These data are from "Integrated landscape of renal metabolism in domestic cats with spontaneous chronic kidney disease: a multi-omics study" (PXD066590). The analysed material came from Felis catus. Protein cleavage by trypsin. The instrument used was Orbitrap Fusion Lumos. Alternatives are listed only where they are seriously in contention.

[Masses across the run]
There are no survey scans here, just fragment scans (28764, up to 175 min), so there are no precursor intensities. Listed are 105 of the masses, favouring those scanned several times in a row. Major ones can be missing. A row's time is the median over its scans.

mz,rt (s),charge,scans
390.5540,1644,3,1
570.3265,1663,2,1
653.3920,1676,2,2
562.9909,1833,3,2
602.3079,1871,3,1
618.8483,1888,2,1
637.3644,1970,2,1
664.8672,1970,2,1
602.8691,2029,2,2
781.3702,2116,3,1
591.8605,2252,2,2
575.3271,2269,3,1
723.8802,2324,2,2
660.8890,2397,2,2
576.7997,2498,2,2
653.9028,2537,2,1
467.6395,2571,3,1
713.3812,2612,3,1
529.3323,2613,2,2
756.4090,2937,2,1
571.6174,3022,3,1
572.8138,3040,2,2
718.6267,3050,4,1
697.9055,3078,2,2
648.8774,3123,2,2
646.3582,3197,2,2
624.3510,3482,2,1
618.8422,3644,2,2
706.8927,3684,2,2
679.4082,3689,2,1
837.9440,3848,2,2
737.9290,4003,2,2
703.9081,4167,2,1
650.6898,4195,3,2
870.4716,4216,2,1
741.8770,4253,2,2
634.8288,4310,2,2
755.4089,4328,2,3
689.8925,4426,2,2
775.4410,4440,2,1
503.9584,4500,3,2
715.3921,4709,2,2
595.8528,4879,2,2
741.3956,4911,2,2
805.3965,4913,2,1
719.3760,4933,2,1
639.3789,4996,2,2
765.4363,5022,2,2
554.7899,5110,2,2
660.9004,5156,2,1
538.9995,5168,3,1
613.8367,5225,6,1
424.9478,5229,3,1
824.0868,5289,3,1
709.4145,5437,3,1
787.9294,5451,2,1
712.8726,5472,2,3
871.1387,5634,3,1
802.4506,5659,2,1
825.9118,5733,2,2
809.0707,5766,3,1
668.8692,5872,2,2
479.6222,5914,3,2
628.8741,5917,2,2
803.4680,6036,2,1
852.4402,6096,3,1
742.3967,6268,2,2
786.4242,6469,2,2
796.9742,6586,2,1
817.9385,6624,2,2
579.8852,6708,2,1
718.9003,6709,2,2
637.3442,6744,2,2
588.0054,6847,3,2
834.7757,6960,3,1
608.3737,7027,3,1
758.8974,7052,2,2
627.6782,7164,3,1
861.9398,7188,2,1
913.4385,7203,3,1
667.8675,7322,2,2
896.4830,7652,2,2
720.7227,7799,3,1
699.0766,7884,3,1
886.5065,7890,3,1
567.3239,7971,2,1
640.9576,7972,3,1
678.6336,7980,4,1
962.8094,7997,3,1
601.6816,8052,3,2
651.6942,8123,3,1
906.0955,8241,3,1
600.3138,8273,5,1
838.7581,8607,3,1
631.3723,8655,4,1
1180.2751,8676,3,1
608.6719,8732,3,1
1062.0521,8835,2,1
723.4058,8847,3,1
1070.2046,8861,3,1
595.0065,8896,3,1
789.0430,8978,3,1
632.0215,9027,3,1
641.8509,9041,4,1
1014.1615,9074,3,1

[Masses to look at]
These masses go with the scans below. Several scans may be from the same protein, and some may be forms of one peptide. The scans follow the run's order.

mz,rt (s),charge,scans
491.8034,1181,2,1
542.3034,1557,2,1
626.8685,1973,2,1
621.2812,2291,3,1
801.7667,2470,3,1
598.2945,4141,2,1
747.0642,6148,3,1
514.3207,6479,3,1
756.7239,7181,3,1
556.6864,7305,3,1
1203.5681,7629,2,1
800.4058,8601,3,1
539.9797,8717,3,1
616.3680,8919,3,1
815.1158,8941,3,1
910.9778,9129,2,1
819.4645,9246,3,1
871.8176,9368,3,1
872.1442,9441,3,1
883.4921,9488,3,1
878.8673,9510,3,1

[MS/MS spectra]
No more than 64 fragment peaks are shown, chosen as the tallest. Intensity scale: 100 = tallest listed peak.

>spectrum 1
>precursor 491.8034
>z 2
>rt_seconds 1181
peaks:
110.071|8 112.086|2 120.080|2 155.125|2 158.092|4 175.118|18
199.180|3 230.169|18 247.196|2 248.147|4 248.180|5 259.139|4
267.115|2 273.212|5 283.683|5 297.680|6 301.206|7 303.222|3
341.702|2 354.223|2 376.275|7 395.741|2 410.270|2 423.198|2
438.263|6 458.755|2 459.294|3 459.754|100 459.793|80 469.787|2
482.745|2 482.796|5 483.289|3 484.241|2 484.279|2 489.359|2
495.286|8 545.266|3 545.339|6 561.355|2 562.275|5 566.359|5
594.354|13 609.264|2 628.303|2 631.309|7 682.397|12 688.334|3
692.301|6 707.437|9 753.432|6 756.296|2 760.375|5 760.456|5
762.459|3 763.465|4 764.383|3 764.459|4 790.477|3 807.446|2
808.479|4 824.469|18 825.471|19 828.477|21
Peak labels: y1 (175.12) | y5 (545.34) | y6 (682.40) | y6++ (341.70) | b1 (301.21) | b2 (438.26) | b3 (495.29) | b4 (594.35) | b4++ (297.68) | b5 (707.44) | b5++ (354.22) | b6 (808.48) | y1-NH3 (158.09) | y2-NH3 (259.14) | b6-H2O (790.48) | b6-H2O++ (395.74) | a1 (273.21) | a2 (410.27) | a4 (566.36) | precursor-H2O++ (482.80) | precursor-NH3++ (483.29) | imm. H (110.07) | imm. R-NH3 (112.09) | cleaved tag (230.17)
Top hit: (+229.16)-AHGVLTR, confident, 99%
From: Xaa-Arg dipeptidase (PM20D2, A0ABI7XM68)

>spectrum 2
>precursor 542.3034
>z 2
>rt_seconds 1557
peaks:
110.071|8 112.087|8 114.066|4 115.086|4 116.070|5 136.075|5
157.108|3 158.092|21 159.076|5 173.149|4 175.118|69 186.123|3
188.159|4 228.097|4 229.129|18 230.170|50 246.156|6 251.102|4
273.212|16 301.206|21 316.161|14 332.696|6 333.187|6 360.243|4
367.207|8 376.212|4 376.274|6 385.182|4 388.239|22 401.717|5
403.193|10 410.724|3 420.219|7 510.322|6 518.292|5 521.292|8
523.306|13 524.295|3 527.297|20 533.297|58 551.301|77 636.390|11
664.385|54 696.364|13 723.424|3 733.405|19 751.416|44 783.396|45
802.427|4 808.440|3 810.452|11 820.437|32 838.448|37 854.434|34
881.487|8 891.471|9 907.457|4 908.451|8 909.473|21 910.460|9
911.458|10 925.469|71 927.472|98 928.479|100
Peak labels: y1 (175.12) | y2 (246.16) | y3 (333.19) | y4 (420.22) | y5 (533.30) | y6 (696.36) | y7 (783.40) | b1 (301.21) | b2 (388.24) | b3 (551.30) | b4 (664.39) | b5 (751.42) | b6 (838.45) | y1-H2O (157.11) | y1-NH3 (158.09) | y2-NH3 (229.13) | y3-NH3 (316.16) | y4-NH3 (403.19) | b5-H2O (733.41) | b6-H2O (820.44) | b7-H2O (891.47) | a1 (273.21) | a2 (360.24) | a3 (523.31) | a4 (636.39) | a5 (723.42) | a6 (810.45) | SA internal (159.08) | SY internal (251.10) | imm. R-NH3 (112.09) | imm. Y (136.08) | cleaved tag (230.17)
Top hit: (+229.16)-ASYISSAR, confident, 99%
From: Triokinase/FMN cyclase (TKFC, A0ABI8ABE6)

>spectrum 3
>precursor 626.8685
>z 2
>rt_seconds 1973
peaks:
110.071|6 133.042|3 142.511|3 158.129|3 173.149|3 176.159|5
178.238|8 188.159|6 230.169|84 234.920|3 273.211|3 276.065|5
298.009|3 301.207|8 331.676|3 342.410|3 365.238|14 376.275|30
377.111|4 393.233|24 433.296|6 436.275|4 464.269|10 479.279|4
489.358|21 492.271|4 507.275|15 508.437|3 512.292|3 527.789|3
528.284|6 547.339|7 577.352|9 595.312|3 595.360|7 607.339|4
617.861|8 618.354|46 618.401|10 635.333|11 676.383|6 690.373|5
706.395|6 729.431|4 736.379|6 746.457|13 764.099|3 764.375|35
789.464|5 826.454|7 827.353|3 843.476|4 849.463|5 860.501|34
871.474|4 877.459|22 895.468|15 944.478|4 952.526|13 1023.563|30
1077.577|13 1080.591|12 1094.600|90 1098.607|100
Peak labels: y1 (376.28) | y2 (433.30) | y3 (547.34) | y4 (676.38) | y5 (789.46) | y6 (952.53) | b1 (301.21) | b2 (464.27) | b3 (577.35) | b4 (706.40) | b6 (877.46) | a1 (273.21) | a2 (436.28) | a6 (849.46) | precursor-H2O++ (617.86) | precursor-NH3++ (618.35) | cleaved tag (230.17)
Top hit: (+229.16)-AYIENGK(+229.16), confident, 99%
From: Xaa-Arg dipeptidase (PM20D2, A0ABI7XM68)

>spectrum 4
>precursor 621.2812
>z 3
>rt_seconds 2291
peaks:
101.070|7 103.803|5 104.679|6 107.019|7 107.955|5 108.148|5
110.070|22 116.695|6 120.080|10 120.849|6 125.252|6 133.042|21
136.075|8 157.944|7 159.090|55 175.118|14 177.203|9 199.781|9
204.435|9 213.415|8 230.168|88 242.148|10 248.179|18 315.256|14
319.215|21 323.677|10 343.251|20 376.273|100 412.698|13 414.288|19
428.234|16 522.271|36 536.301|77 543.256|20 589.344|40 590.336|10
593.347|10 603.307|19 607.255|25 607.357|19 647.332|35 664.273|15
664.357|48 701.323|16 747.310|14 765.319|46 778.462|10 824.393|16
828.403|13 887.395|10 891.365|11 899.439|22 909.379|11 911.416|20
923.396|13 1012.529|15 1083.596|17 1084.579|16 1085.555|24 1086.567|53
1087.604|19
Peak labels: y1 (376.27) | y2 (536.30) | y3 (664.36) | y4 (824.39) | y4++ (412.70) | y5 (911.42) | b3 (607.26) | b4 (664.27) | b5 (765.32) | y3-NH3 (647.33) | b2-CH4SO (428.23) | b3-CH4SO (543.26) | b5-CH4SO (701.32) | b5-H2O (747.31) | imm. Q (101.07) | imm. C(cam) (133.04) | imm. W (159.09) | cleaved tag (230.17)
Top hit: (+229.16)-M(+15.99)DDGTWSC(+57.02)QC(+57.02)K(+229.16), confident, 99%
From: Uromodulin (UMOD, A0ABI7Z939)

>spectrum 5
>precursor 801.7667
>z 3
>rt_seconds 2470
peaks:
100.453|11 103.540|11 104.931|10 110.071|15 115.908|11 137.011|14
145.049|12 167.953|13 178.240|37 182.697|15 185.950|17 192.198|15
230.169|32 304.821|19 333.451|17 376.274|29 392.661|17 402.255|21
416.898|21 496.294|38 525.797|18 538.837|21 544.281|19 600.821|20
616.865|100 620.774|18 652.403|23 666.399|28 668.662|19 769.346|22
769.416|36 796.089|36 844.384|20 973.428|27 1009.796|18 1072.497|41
Peak labels: y5 (544.28) | y8 (844.38) | y9 (973.43) | y10 (1072.50) | b3++ (402.26) | b5++ (496.29) | b7++ (616.87) | b8++ (666.40) | precursor-NH3+++ (796.09) | cleaved tag (230.17)
Top hit: (+229.16)-TK(+229.16)DSTIQVVENGESPQGR, probable, 90%
From: Uromodulin (UMOD, A0ABI7Z939)

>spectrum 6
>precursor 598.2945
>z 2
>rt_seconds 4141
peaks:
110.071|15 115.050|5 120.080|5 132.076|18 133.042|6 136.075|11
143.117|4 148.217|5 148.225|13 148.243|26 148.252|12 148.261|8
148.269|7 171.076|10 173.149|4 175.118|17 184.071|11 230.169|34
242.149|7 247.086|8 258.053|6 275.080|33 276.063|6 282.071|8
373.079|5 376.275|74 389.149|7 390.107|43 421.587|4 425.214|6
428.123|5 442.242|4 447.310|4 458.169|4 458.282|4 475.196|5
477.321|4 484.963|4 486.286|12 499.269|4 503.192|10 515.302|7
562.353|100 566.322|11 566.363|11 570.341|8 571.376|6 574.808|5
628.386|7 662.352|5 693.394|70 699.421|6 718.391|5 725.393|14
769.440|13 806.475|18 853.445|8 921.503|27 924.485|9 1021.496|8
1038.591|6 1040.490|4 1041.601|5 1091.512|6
Peak labels: y1 (376.28) | y2 (562.35) | y3 (693.39) | y4 (806.48) | y5 (921.50) | b2 (275.08) | b3 (390.11) | b4 (503.19) | b2-NH3 (258.05) | b3-NH3 (373.08) | a2 (247.09) | a4 (475.20) | C(+57.02)D internal (276.06) | C(+57.02)DL internal (389.15) | imm. C(cam) (133.04) | cleaved tag (230.17)
Top hit: NC(+57.02)DLMWK(+229.16), confident, 98%
From: Dihydropteridine reductase (QDPR, A0ABI7Z0V0)

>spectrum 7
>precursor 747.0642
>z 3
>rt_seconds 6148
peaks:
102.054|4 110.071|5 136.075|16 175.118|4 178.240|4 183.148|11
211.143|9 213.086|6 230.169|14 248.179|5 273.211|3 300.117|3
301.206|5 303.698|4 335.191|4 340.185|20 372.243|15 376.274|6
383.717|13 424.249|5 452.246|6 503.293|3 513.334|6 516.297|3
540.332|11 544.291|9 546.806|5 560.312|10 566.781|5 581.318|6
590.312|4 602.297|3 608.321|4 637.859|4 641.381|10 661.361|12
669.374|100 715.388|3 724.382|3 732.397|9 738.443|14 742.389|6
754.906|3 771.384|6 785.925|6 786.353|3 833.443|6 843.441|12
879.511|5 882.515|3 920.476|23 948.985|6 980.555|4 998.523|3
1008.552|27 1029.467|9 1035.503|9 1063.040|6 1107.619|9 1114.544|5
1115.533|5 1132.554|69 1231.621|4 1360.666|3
Peak labels: y1 (175.12) | y5 (503.29) | y6 (560.31) | y7 (661.36) | y8 (732.40) | y9 (833.44) | y10 (920.48) | y11 (1035.50) | y12 (1132.55) | y12++ (566.78) | y13 (1231.62) | y14 (1360.67) | b1 (301.21) | b2 (372.24) | b4 (540.33) | b5 (669.37) | b7 (879.51) | b8 (1008.55) | b9 (1107.62) | y12-H2O (1114.54) | y12-NH3 (1115.53) | a1 (273.21) | a5 (641.38) | a8 (980.56) | PL-CO internal (183.15) | PL internal (211.14) | PD internal (213.09) | PDS internal (300.12) | EPL internal (340.19) | imm. E (102.05) | cleaved tag (230.17)
Top hit: (+229.16)-AAPAEPLEVPDSTATGGLASR, confident, 99%
From: Triokinase/FMN cyclase (TKFC, A0ABI8ABE6)

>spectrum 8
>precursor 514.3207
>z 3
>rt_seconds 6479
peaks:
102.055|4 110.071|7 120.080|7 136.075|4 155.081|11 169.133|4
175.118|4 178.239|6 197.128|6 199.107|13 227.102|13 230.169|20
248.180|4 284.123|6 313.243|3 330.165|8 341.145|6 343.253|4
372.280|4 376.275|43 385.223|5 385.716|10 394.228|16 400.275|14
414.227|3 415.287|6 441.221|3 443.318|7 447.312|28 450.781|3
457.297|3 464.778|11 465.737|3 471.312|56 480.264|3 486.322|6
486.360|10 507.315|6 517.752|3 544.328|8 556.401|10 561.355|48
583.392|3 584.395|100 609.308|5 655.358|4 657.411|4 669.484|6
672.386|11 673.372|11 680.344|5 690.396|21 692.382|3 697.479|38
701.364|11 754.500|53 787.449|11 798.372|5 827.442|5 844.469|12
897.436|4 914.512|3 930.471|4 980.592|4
Peak labels: y1 (376.28) | y2 (447.31) | y3 (561.36) | y4 (690.40) | y5 (787.45) | y5++ (394.23) | y6 (844.47) | b2 (400.28) | b3 (471.31) | b4 (584.40) | b5 (697.48) | b6 (754.50) | b8 (980.59) | y3-NH3 (544.33) | y4-H2O (672.39) | y4-NH3 (673.37) | y5-H2O++ (385.22) | y5-NH3++ (385.72) | y6-NH3 (827.44) | y6-NH3++ (414.23) | a2 (372.28) | a3 (443.32) | a4 (556.40) | a5 (669.48) | GP internal (155.08) | PE-CO internal (199.11) | PE internal (227.10) | GPE internal (284.12) | PEN internal (341.15) | imm. E (102.06) | cleaved tag (230.17)
Top hit: (+229.16)-GLALLGPENAK(+229.16), confident, 98%
From: Pitrilysin metalloproteinase 1 (PITRM1, A0ABI7Z466)

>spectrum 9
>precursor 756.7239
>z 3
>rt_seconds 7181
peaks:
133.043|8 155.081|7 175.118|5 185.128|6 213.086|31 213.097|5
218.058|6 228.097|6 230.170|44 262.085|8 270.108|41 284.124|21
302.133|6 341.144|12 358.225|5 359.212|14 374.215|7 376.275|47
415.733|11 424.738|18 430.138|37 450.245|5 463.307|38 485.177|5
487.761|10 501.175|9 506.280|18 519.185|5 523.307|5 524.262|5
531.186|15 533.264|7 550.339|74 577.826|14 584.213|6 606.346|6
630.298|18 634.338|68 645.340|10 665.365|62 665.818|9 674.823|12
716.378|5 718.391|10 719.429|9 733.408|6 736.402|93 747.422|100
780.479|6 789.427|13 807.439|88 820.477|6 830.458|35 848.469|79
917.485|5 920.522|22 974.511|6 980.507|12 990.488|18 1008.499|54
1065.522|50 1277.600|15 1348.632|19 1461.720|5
Peak labels: y1 (376.28) | y2 (463.31) | y3 (550.34) | y4 (665.37) | y5 (736.40) | y6 (807.44) | y7 (920.52) | b1 (359.21) | b2 (506.28) | b3 (634.34) | b4 (747.42) | b5 (848.47) | b6 (1008.50) | b7 (1065.52) | b9 (1277.60) | b10 (1348.63) | b11 (1461.72) | y5-H2O (718.39) | y6-H2O (789.43) | b5-H2O (830.46) | b6-H2O (990.49) | a3 (606.35) | a4 (719.43) | a5 (820.48) | a6 (980.51) | GP internal (155.08) | AL internal (185.13) | PD internal (213.09) | C(+57.02)G internal (218.06) | TC(+57.02) internal (262.09) | GPD internal (270.11) | PDA internal (284.12) | GPDA internal (341.14) | C(+57.02)GPD internal (430.14) | imm. C(cam) (133.04) | cleaved tag (230.17)
Top hit: (+229.16)-EFQITC(+57.02)GPDALAADSSK(+229.16), confident, 99%
From: Pitrilysin metalloproteinase 1 (PITRM1, A0ABI7Z466)

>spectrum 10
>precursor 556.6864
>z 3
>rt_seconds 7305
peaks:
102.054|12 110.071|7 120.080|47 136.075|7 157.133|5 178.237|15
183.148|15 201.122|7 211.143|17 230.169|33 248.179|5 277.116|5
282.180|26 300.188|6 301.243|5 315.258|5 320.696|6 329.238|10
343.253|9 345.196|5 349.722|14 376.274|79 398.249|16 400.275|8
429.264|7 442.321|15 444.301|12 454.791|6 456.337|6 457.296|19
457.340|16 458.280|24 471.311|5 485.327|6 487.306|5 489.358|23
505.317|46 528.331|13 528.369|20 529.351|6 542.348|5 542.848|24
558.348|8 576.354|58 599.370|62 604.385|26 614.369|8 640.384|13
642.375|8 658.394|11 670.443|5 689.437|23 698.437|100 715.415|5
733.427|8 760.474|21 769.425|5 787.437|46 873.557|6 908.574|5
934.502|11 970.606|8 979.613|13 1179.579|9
Peak labels: y1 (376.27) | y2 (505.32) | y3 (576.35) | y4 (689.44) | y5 (760.47) | y6 (873.56) | y7 (970.61) | b2 (429.26) | b3 (528.33) | b4 (599.37) | b5 (698.44) | b7 (908.57) | b8 (979.61) | y2-H2O (487.31) | y3-H2O (558.35) | a5 (670.44) | PL-CO internal (183.15) | PL internal (211.14) | PLA internal (282.18) | imm. E (102.05) | cleaved tag (230.17)
Top hit: (+229.16)-QAVAVPLALAEK(+229.16), confident, 99%
From: Formimidoyltransferase-cyclodeaminase (FTCD, A0ABI8AES8)
Probable co-eluting peptide: (+229.16)-VEVTEFEDIK(+229.16) [z=3] - b2 (458.28) | y2 (489.36) | y3 (604.39) | b4 (658.39) | y4 (733.43) | b5 (787.44) | b6 (934.50)

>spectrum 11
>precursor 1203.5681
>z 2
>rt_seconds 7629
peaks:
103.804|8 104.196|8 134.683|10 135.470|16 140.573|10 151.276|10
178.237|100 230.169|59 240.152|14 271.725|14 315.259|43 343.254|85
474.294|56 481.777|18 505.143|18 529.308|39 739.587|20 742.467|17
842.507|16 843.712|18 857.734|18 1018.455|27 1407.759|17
Peak labels: y5 (529.31) | y9 (1018.46) | b1 (343.25) | b2 (474.29) | a1 (315.26) | cleaved tag (230.17)
Top hit: (+229.16)-LMPGLGC(+57.02)TDVDEC(+57.02)AEPGLSR, possible, 60%
From: Uromodulin (UMOD, A0ABI7Z939), if the peptide is right

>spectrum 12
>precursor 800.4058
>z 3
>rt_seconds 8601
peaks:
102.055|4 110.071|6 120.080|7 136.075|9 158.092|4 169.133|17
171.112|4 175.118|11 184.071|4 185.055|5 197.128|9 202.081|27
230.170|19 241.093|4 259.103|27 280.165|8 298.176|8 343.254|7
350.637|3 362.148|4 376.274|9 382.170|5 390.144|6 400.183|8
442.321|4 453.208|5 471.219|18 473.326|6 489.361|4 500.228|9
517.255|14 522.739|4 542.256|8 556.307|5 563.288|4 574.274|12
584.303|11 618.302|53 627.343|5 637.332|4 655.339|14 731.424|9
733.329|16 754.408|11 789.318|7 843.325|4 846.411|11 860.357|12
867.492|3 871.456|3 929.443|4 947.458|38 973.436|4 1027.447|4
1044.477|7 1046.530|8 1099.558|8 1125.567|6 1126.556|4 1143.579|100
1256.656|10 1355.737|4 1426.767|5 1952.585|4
Peak labels: y1 (175.12) | y4 (517.26) | y5 (618.30) | y6 (733.33) | y7 (846.41) | y8 (947.46) | y9 (1046.53) | y10 (1143.58) | y11 (1256.66) | y12 (1355.74) | y13 (1426.77) | y22++ (1099.56) | b2 (202.08) | b3 (259.10) | b4 (390.14) | b9 (789.32) | b10 (860.36) | b11 (973.44) | b12 (1044.48) | y1-NH3 (158.09) | y4-NH3 (500.23) | y8-H2O (929.44) | y10-H2O (1125.57) | y10-NH3 (1126.56) | y10-H2O++ (563.29) | b2-H2O (184.07) | b2-NH3 (185.06) | b3-H2O (241.09) | b10-NH3 (843.33) | b12-NH3 (1027.45) | a4 (362.15) | PV-CO internal (169.13) | AV internal (171.11) | PV internal (197.13) | PVT-H2O internal (280.17) | PVT internal (298.18) | PSGSA internal (400.18) | PSGSAA internal (471.22)
Top hit: NSGMPSGSAAIAVLPVTLDTPMNR, confident, 99%
From: Dihydropteridine reductase (QDPR, A0ABI7Z0V0)

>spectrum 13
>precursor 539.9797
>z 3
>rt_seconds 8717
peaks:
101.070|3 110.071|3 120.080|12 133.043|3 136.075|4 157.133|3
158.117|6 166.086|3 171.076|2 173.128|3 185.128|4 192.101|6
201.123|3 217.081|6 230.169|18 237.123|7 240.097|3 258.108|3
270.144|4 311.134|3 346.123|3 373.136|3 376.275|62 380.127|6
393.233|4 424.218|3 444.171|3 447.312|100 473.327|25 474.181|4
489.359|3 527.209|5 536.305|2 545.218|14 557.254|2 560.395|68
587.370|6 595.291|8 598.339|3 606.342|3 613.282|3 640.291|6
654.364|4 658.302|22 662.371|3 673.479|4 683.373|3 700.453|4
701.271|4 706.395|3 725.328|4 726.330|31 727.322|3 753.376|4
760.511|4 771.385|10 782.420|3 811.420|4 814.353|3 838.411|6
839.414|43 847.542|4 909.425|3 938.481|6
Peak labels: y1 (376.28) | y2 (447.31) | y3 (560.40) | y4 (673.48) | y5 (760.51) | y6 (847.54) | b2 (217.08) | b3 (346.12) | b4 (474.18) | b5 (545.22) | b6 (658.30) | b7 (771.39) | b5-H2O (527.21) | b6-H2O (640.29) | b7-H2O (753.38) | AL-CO internal (157.13) | LS-CO internal (173.13) | AL internal (185.13) | LS internal (201.12) | EQ-H2O internal (240.10) | EQ internal (258.11) | DEQ internal (373.14) | DEQA internal (444.17) | imm. Q (101.07) | cleaved tag (230.17)
Top hit: TDEQALLSSILAK(+229.16), confident, 99%
From: Ragulator complex protein LAMTOR1 (LAMTOR1, A0ABI8A7S9)

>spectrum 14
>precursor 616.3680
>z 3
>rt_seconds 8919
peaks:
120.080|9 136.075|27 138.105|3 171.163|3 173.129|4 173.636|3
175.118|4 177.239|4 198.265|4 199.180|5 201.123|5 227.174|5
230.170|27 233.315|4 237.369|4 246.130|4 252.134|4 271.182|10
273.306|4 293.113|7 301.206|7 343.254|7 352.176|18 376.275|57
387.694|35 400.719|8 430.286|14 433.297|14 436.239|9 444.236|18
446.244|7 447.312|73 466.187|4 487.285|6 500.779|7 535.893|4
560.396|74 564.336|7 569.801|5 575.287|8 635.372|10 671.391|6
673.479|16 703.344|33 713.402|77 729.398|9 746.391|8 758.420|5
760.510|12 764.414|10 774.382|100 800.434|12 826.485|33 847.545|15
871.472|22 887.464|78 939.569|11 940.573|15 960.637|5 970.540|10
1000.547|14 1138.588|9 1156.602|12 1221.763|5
Relative to scan 13, the neutral mass is about 229.16 Da heavier. Recurring here: scan 13's y1, y2, y3, y4, y5 and y6. Moved by the same mass: that scan's b2 to 446.24, b3 to 575.29, b4 to 703.34, b5 to 774.38, b6 to 887.46.
Peak labels: y1 (376.28) | y2 (447.31) | y3 (560.40) | y4 (673.48) | y5 (760.51) | y6 (847.55) | b2 (446.24) | b3 (575.29) | b4 (703.34) | b5 (774.38) | b6 (887.46) | b7 (1000.55) | y2-NH3 (430.29) | b9-H2O (1156.60) | a5 (746.39) | LS-CO internal (173.13) | LL-CO internal (199.18) | LS internal (201.12) | LL internal (227.17) | cleaved tag (230.17)
Top hit: (+229.16)-TDEQALLSSILAK(+229.16), confident, 99%
From: Ragulator complex protein LAMTOR1 (LAMTOR1, A0ABI8A7S9)

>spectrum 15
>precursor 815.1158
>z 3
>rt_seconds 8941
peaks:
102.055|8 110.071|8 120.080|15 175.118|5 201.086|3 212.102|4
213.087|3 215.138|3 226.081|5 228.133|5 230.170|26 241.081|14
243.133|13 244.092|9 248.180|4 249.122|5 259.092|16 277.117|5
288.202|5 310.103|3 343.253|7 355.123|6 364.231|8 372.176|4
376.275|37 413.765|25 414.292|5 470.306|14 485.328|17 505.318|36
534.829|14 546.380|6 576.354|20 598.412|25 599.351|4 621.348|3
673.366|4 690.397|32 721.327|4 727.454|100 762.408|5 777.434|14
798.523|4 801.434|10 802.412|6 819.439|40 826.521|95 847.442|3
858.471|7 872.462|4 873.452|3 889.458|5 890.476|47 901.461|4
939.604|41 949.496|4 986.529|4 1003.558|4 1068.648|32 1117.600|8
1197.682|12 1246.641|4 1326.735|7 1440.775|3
Peak labels: y1 (376.28) | y2 (505.32) | y3 (576.35) | y4 (690.40) | y5 (819.44) | y6 (890.48) | y7 (1003.56) | y8 (1117.60) | y9 (1246.64) | b1 (343.25) | b2 (414.29) | b3 (485.33) | b4 (598.41) | b5 (727.45) | b6 (826.52) | b7 (939.60) | b8 (1068.65) | b9 (1197.68) | b10 (1326.74) | b11 (1440.78) | y4-NH3 (673.37) | y5-H2O (801.43) | y5-NH3 (802.41) | y6-H2O (872.46) | y6-NH3 (873.45) | y7-NH3 (986.53) | a6 (798.52) | AE internal (201.09) | LE-CO internal (215.14) | EN-H2O internal (226.08) | NL internal (228.13) | EE-H2O internal (241.08) | LE internal (243.13) | EN internal (244.09) | EE internal (259.09) | LEE internal (372.18) | imm. E (102.06) | cleaved tag (230.17)
Top hit: (+229.16)-IAALEVLEEENLAENAEK(+229.16), confident, 99%
From: Ornithine aminotransferase (OAT, A0ABI7WPF8)

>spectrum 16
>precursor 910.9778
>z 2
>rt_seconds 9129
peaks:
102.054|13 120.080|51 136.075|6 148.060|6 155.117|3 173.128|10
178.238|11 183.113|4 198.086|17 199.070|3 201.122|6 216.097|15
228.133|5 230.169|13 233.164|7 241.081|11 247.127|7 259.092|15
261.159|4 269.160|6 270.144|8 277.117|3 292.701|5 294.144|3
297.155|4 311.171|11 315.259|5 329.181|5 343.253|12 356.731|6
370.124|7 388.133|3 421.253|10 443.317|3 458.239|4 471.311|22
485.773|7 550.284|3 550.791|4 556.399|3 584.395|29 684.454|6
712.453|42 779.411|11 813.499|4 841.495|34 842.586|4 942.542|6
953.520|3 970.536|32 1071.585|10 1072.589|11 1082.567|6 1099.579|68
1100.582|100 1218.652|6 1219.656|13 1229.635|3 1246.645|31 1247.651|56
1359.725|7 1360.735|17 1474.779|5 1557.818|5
Peak labels: y1 (148.06) | y2 (247.13) | b1 (343.25) | b2 (471.31) | b3 (584.40) | b4 (712.45) | b5 (841.50) | b6 (970.54) | b7 (1099.58) | b8 (1246.65) | b9 (1359.73) | a1 (315.26) | a2 (443.32) | a3 (556.40) | a4 (684.45) | a5 (813.50) | a6 (942.54) | a7 (1071.59) | a8 (1218.65) | TV-CO internal (173.13) | TV-H2O internal (183.11) | NT-H2O internal (198.09) | TV internal (201.12) | NT internal (216.10) | LN internal (228.13) | FL-CO internal (233.16) | EE-H2O internal (241.08) | EE internal (259.09) | FL internal (261.16) | EF internal (277.12) | LNT-H2O internal (311.17) | LNT internal (329.18) | EEE-H2O internal (370.12) | EEE internal (388.13) | imm. E (102.05) | imm. F (120.08) | cleaved tag (230.17) | a7 iso1 (1072.59)
Top hit: (+229.16)-LQLQEEEFLNTVE, confident, 99%
From: Xaa-Arg dipeptidase (PM20D2, A0ABI7XM68)

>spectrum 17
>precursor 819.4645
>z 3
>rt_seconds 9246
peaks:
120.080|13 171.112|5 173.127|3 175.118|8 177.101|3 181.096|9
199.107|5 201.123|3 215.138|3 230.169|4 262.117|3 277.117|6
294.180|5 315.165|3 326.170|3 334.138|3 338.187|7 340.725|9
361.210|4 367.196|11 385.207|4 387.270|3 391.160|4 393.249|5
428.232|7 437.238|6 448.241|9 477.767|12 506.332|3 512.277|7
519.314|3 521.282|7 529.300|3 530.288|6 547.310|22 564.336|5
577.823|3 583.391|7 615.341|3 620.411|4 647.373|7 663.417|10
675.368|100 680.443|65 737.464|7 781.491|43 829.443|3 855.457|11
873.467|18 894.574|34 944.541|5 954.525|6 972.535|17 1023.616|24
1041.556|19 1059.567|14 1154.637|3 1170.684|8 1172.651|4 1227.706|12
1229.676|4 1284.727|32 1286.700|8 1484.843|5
Peak labels: y1 (175.12) | y3 (387.27) | y5 (583.39) | y6 (680.44) | y6++ (340.73) | y7 (781.49) | y8 (894.57) | y9 (1023.62) | y10 (1170.68) | y11 (1227.71) | y12 (1284.73) | y14 (1484.84) | b1 (361.21) | b2 (448.24) | b3 (547.31) | b4 (675.37) | b6 (873.47) | b7 (972.54) | b8 (1059.57) | b9 (1172.65) | b10 (1229.68) | b11 (1286.70) | y6-NH3 (663.42) | b3-H2O (529.30) | b6-H2O (855.46) | b7-H2O (954.53) | b8-H2O (1041.56) | b9-H2O (1154.64) | a3 (519.31) | a4 (647.37) | a7 (944.54) | LG internal (171.11) | TV-CO internal (173.13) | PT-H2O internal (181.10) | PT internal (199.11) | TV internal (201.12) | IT internal (215.14) | GGF internal (262.12) | FE internal (277.12) | PPV internal (294.18) | SVQ internal (315.17) | GFE internal (334.14) | PTVS internal (385.21) | GGFE internal (391.16) | PPVV internal (393.25) | PPVVL internal (506.33) | imm. F (120.08) | cleaved tag (230.17)
Top hit: (+229.16)-MSVQPTVSLGGFEITPPVVLR, confident, 99%
From: Nucleophosmin (NPM1, A0ABI7YEU4)

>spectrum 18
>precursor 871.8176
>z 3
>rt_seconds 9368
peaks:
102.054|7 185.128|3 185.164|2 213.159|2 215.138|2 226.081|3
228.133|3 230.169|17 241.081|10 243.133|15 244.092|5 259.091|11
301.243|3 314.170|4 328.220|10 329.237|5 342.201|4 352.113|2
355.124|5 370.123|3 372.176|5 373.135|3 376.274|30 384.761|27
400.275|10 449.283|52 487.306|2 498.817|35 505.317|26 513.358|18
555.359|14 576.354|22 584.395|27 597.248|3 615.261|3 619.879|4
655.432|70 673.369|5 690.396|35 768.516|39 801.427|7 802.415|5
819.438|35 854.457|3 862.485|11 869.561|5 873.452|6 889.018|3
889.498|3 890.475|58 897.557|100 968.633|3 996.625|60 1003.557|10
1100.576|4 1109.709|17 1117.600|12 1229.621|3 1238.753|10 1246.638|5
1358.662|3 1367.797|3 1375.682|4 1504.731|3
Compared with scan 15, this peptide measures about 170.11 Da heavier. The peaks in common include scan 15's y2, y3, y4, y5, y6, y7, y8 and y9. Shifted by that mass: that scan's b1 to 513.36 (b3 here), b2 to 584.40 (b4 here), b3 to 655.43 (b5 here), b4 to 768.52 (b6 here), b5 to 897.56 (b7 here).
Peak labels: y1 (376.27) | y2 (505.32) | y3 (576.35) | y4 (690.40) | y5 (819.44) | y6 (890.48) | y7 (1003.56) | y8 (1117.60) | y9 (1246.64) | y10 (1375.68) | y11 (1504.73) | b1 (329.24) | b2 (400.28) | b3 (513.36) | b4 (584.40) | b5 (655.43) | b6 (768.52) | b7 (897.56) | b8 (996.63) | b9 (1109.71) | b10 (1238.75) | b11 (1367.80) | y2-H2O (487.31) | y4-NH3 (673.37) | y5-H2O (801.43) | y5-NH3 (802.42) | y6-NH3 (873.45) | y8-NH3 (1100.58) | y9-NH3 (1229.62) | y10-NH3 (1358.66) | a1 (301.24) | a7 (869.56) | a8 (968.63) | AI internal (185.13) | VL-CO internal (185.16) | VL internal (213.16) | LE-CO internal (215.14) | EN-H2O internal (226.08) | NL internal (228.13) | EE-H2O internal (241.08) | LE internal (243.13) | EN internal (244.09) | EE internal (259.09) | ALE internal (314.17) | LEV internal (342.20) | EEN-H2O internal (355.12) | LEE internal (372.18) | EEN internal (373.14) | imm. E (102.05) | cleaved tag (230.17)
Top hit: (+229.16)-VAIAALEVLEEENLAENAEK(+229.16), confident, 99%
From: Ornithine aminotransferase (OAT, A0ABI7WPF8)

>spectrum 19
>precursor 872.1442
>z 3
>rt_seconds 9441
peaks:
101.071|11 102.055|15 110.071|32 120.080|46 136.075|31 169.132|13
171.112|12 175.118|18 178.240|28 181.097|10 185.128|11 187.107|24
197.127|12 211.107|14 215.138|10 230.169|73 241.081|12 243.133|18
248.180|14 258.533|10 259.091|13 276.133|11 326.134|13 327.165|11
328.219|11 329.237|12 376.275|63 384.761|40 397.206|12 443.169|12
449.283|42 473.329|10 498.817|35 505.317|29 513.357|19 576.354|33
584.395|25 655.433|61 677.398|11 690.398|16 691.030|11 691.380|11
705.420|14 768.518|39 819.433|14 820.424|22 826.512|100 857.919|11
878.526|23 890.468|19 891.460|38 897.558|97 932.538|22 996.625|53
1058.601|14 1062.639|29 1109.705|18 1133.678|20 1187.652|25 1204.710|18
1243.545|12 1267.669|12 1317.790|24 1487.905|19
Relative to scan 18, the neutral mass is about 0.98 Da heavier. Shared peaks include that scan's b5, b6, b7, b8, b9, y1, y2 and y3. Shifted by that mass: that scan's y4 to 691.38, y5 to 820.42, y6 to 891.46.
Peak labels: y1 (376.28) | y2 (505.32) | y3 (576.35) | y4 (691.38) | y5 (820.42) | y6 (891.46) | b1 (329.24) | b3 (513.36) | b4 (584.40) | b5 (655.43) | b6 (768.52) | b7 (897.56) | b8 (996.63) | b9 (1109.71) | imm. E (102.06) | cleaved tag (230.17)
Top hit: (+229.16)-VAIAALEVLEEENLAEN(+0.98)AEK(+229.16), likely, 80%; alternatively (+229.16)-VAIAALEVLEEEN(+0.98)LAENAEK(+229.16), unlikely, 10%
These differ only in where the modification sits.
From: Ornithine aminotransferase (OAT, A0ABI7WPF8)

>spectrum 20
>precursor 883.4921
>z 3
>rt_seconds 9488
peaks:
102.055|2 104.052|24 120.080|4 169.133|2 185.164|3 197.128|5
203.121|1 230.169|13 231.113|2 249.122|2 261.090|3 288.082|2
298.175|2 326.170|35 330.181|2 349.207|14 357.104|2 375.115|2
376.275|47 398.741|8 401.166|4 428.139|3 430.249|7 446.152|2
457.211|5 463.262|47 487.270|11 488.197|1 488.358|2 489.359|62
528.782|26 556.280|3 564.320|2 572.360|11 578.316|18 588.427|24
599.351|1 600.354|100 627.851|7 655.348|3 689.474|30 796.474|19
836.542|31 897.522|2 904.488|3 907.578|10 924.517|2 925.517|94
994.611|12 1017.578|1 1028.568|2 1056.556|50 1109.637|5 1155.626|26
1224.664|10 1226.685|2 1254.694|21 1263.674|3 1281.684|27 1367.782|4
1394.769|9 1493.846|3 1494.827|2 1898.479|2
Peak labels: y1 (376.28) | y2 (489.36) | y3 (588.43) | y4 (689.47) | y5 (836.54) | y6 (907.58) | y7 (994.61) | y8 (1109.64) | y9 (1224.66) | y10 (1281.68) | y11 (1394.77) | y12 (1493.85) | b2 (430.25) | b3 (487.27) | b4 (600.35) | b6 (796.47) | b7 (925.52) | b8 (1056.56) | b9 (1155.63) | b10 (1254.69) | b11 (1367.78) | y10-H2O (1263.67) | a4 (572.36) | a7 (897.52) | a8 (1028.57) | PV-CO internal (169.13) | PV internal (197.13) | FT-H2O internal (231.11) | FT internal (249.12) | EM internal (261.09) | GDD internal (288.08) | PVE internal (326.17) | GDDS internal (375.12) | IGDD internal (401.17) | PVEM internal (457.21) | PVEMV internal (556.28) | PVEMVV internal (655.35) | imm. E (102.06) | imm. M (104.05) | imm. F (120.08) | cleaved tag (230.17)
Top hit: (+229.16)-AEGIPVEMVVIGDDSAFTVLK(+229.16), confident, 99%
From: Triokinase/FMN cyclase (TKFC, A0ABI8ABE6)

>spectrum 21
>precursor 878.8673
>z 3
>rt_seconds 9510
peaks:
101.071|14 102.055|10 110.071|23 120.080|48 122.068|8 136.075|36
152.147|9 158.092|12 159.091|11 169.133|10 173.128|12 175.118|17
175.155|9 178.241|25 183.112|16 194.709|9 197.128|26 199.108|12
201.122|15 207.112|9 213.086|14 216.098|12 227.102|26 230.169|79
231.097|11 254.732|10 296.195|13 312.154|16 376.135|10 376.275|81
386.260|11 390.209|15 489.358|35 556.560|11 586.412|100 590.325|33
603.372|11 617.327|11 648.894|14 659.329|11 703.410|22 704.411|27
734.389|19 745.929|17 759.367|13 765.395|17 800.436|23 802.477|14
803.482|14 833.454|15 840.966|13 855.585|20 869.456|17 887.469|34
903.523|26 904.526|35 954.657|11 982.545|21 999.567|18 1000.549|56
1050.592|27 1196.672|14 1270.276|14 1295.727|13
Peak labels: y1 (376.28) | y2 (489.36) | y3 (586.41) | y6 (855.59) | y7 (954.66) | b5 (800.44) | b6 (887.47) | b7 (1000.55) | b9 (1196.67) | b10 (1295.73) | b6-H2O (869.46) | b7-H2O (982.55) | PVV internal (296.20) | imm. Q (101.07) | imm. E (102.06) | cleaved tag (230.17)
Top hit: (+229.16)-EAQELSLPVVGSQLVGLVPLK(+229.16), confident, 99%
From: Formimidoyltransferase-cyclodeaminase (FTCD, A0ABI8AES8)

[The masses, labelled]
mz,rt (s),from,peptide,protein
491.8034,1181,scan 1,(+229.16)-AHGVLTR,PM20D2
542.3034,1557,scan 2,(+229.16)-ASYISSAR,TKFC
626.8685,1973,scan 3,(+229.16)-AYIENGK(+229.16),PM20D2
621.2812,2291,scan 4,(+229.16)-M(+15.99)DDGTWSC(+57.02)QC(+57.02)K(+229.16),UMOD
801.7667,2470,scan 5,(+229.16)-TK(+229.16)DSTIQVVENGESPQGR,UMOD
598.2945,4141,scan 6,NC(+57.02)DLMWK(+229.16),QDPR
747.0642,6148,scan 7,(+229.16)-AAPAEPLEVPDSTATGGLASR,TKFC
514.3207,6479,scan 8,(+229.16)-GLALLGPENAK(+229.16),PITRM1
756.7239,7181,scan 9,(+229.16)-EFQITC(+57.02)GPDALAADSSK(+229.16),PITRM1
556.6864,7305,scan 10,(+229.16)-QAVAVPLALAEK(+229.16),FTCD
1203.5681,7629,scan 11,(+229.16)-LMPGLGC(+57.02)TDVDEC(+57.02)AEPGLSR (uncertain),"UMOD, if the peptide is right"
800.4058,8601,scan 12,NSGMPSGSAAIAVLPVTLDTPMNR,QDPR
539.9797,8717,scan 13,TDEQALLSSILAK(+229.16),LAMTOR1
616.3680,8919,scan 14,(+229.16)-TDEQALLSSILAK(+229.16),LAMTOR1
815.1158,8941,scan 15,(+229.16)-IAALEVLEEENLAENAEK(+229.16),OAT
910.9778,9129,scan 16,(+229.16)-LQLQEEEFLNTVE,PM20D2
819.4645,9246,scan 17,(+229.16)-MSVQPTVSLGGFEITPPVVLR,NPM1
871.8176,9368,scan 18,(+229.16)-VAIAALEVLEEENLAENAEK(+229.16),OAT
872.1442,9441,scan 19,(+229.16)-VAIAALEVLEEENLAEN(+0.98)AEK(+229.16) (site uncertain),OAT
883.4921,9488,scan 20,(+229.16)-AEGIPVEMVVIGDDSAFTVLK(+229.16),TKFC
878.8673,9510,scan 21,(+229.16)-EAQELSLPVVGSQLVGLVPLK(+229.16),FTCD

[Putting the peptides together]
- Scans 1, 3 and 16: 3 peptides of Xaa-Arg dipeptidase (PM20D2, A0ABI7XM68). These scans cover residues 58-64, 323-329 and 421-433 of its 433 residues.
- Scans 2, 7 and 20: 3 peptides of Triokinase/FMN cyclase (TKFC, A0ABI8ABE6). These scans cover residues 127-147, 352-372 and 544-551 of its 578 residues.
- Scans 4 and 5: 2 peptides of Uromodulin (UMOD, A0ABI7Z939). These scans cover residues 309-319 and 531-548 of its 642 residues. Scan 11 may belong here too.
- Scans 6 and 12: 2 peptides of Dihydropteridine reductase (QDPR, A0ABI7Z0V0). These scans cover residues 101-107 and 166-189 of its 242 residues.
- Scans 8 and 9: 2 peptides of Pitrilysin metalloproteinase 1 (PITRM1, A0ABI7Z466). These scans cover residues 306-322 and 1018-1028 of its 1038 residues.
- Scans 10 and 21: 2 peptides of Formimidoyltransferase-cyclodeaminase (FTCD, A0ABI8AES8). These scans cover residues 256-276 and 446-457 of its 541 residues.
- Scans 15, 18 and 19: 2 peptides of Ornithine aminotransferase (OAT, A0ABI7WPF8). These scans cover residues 332-351 of its 439 residues.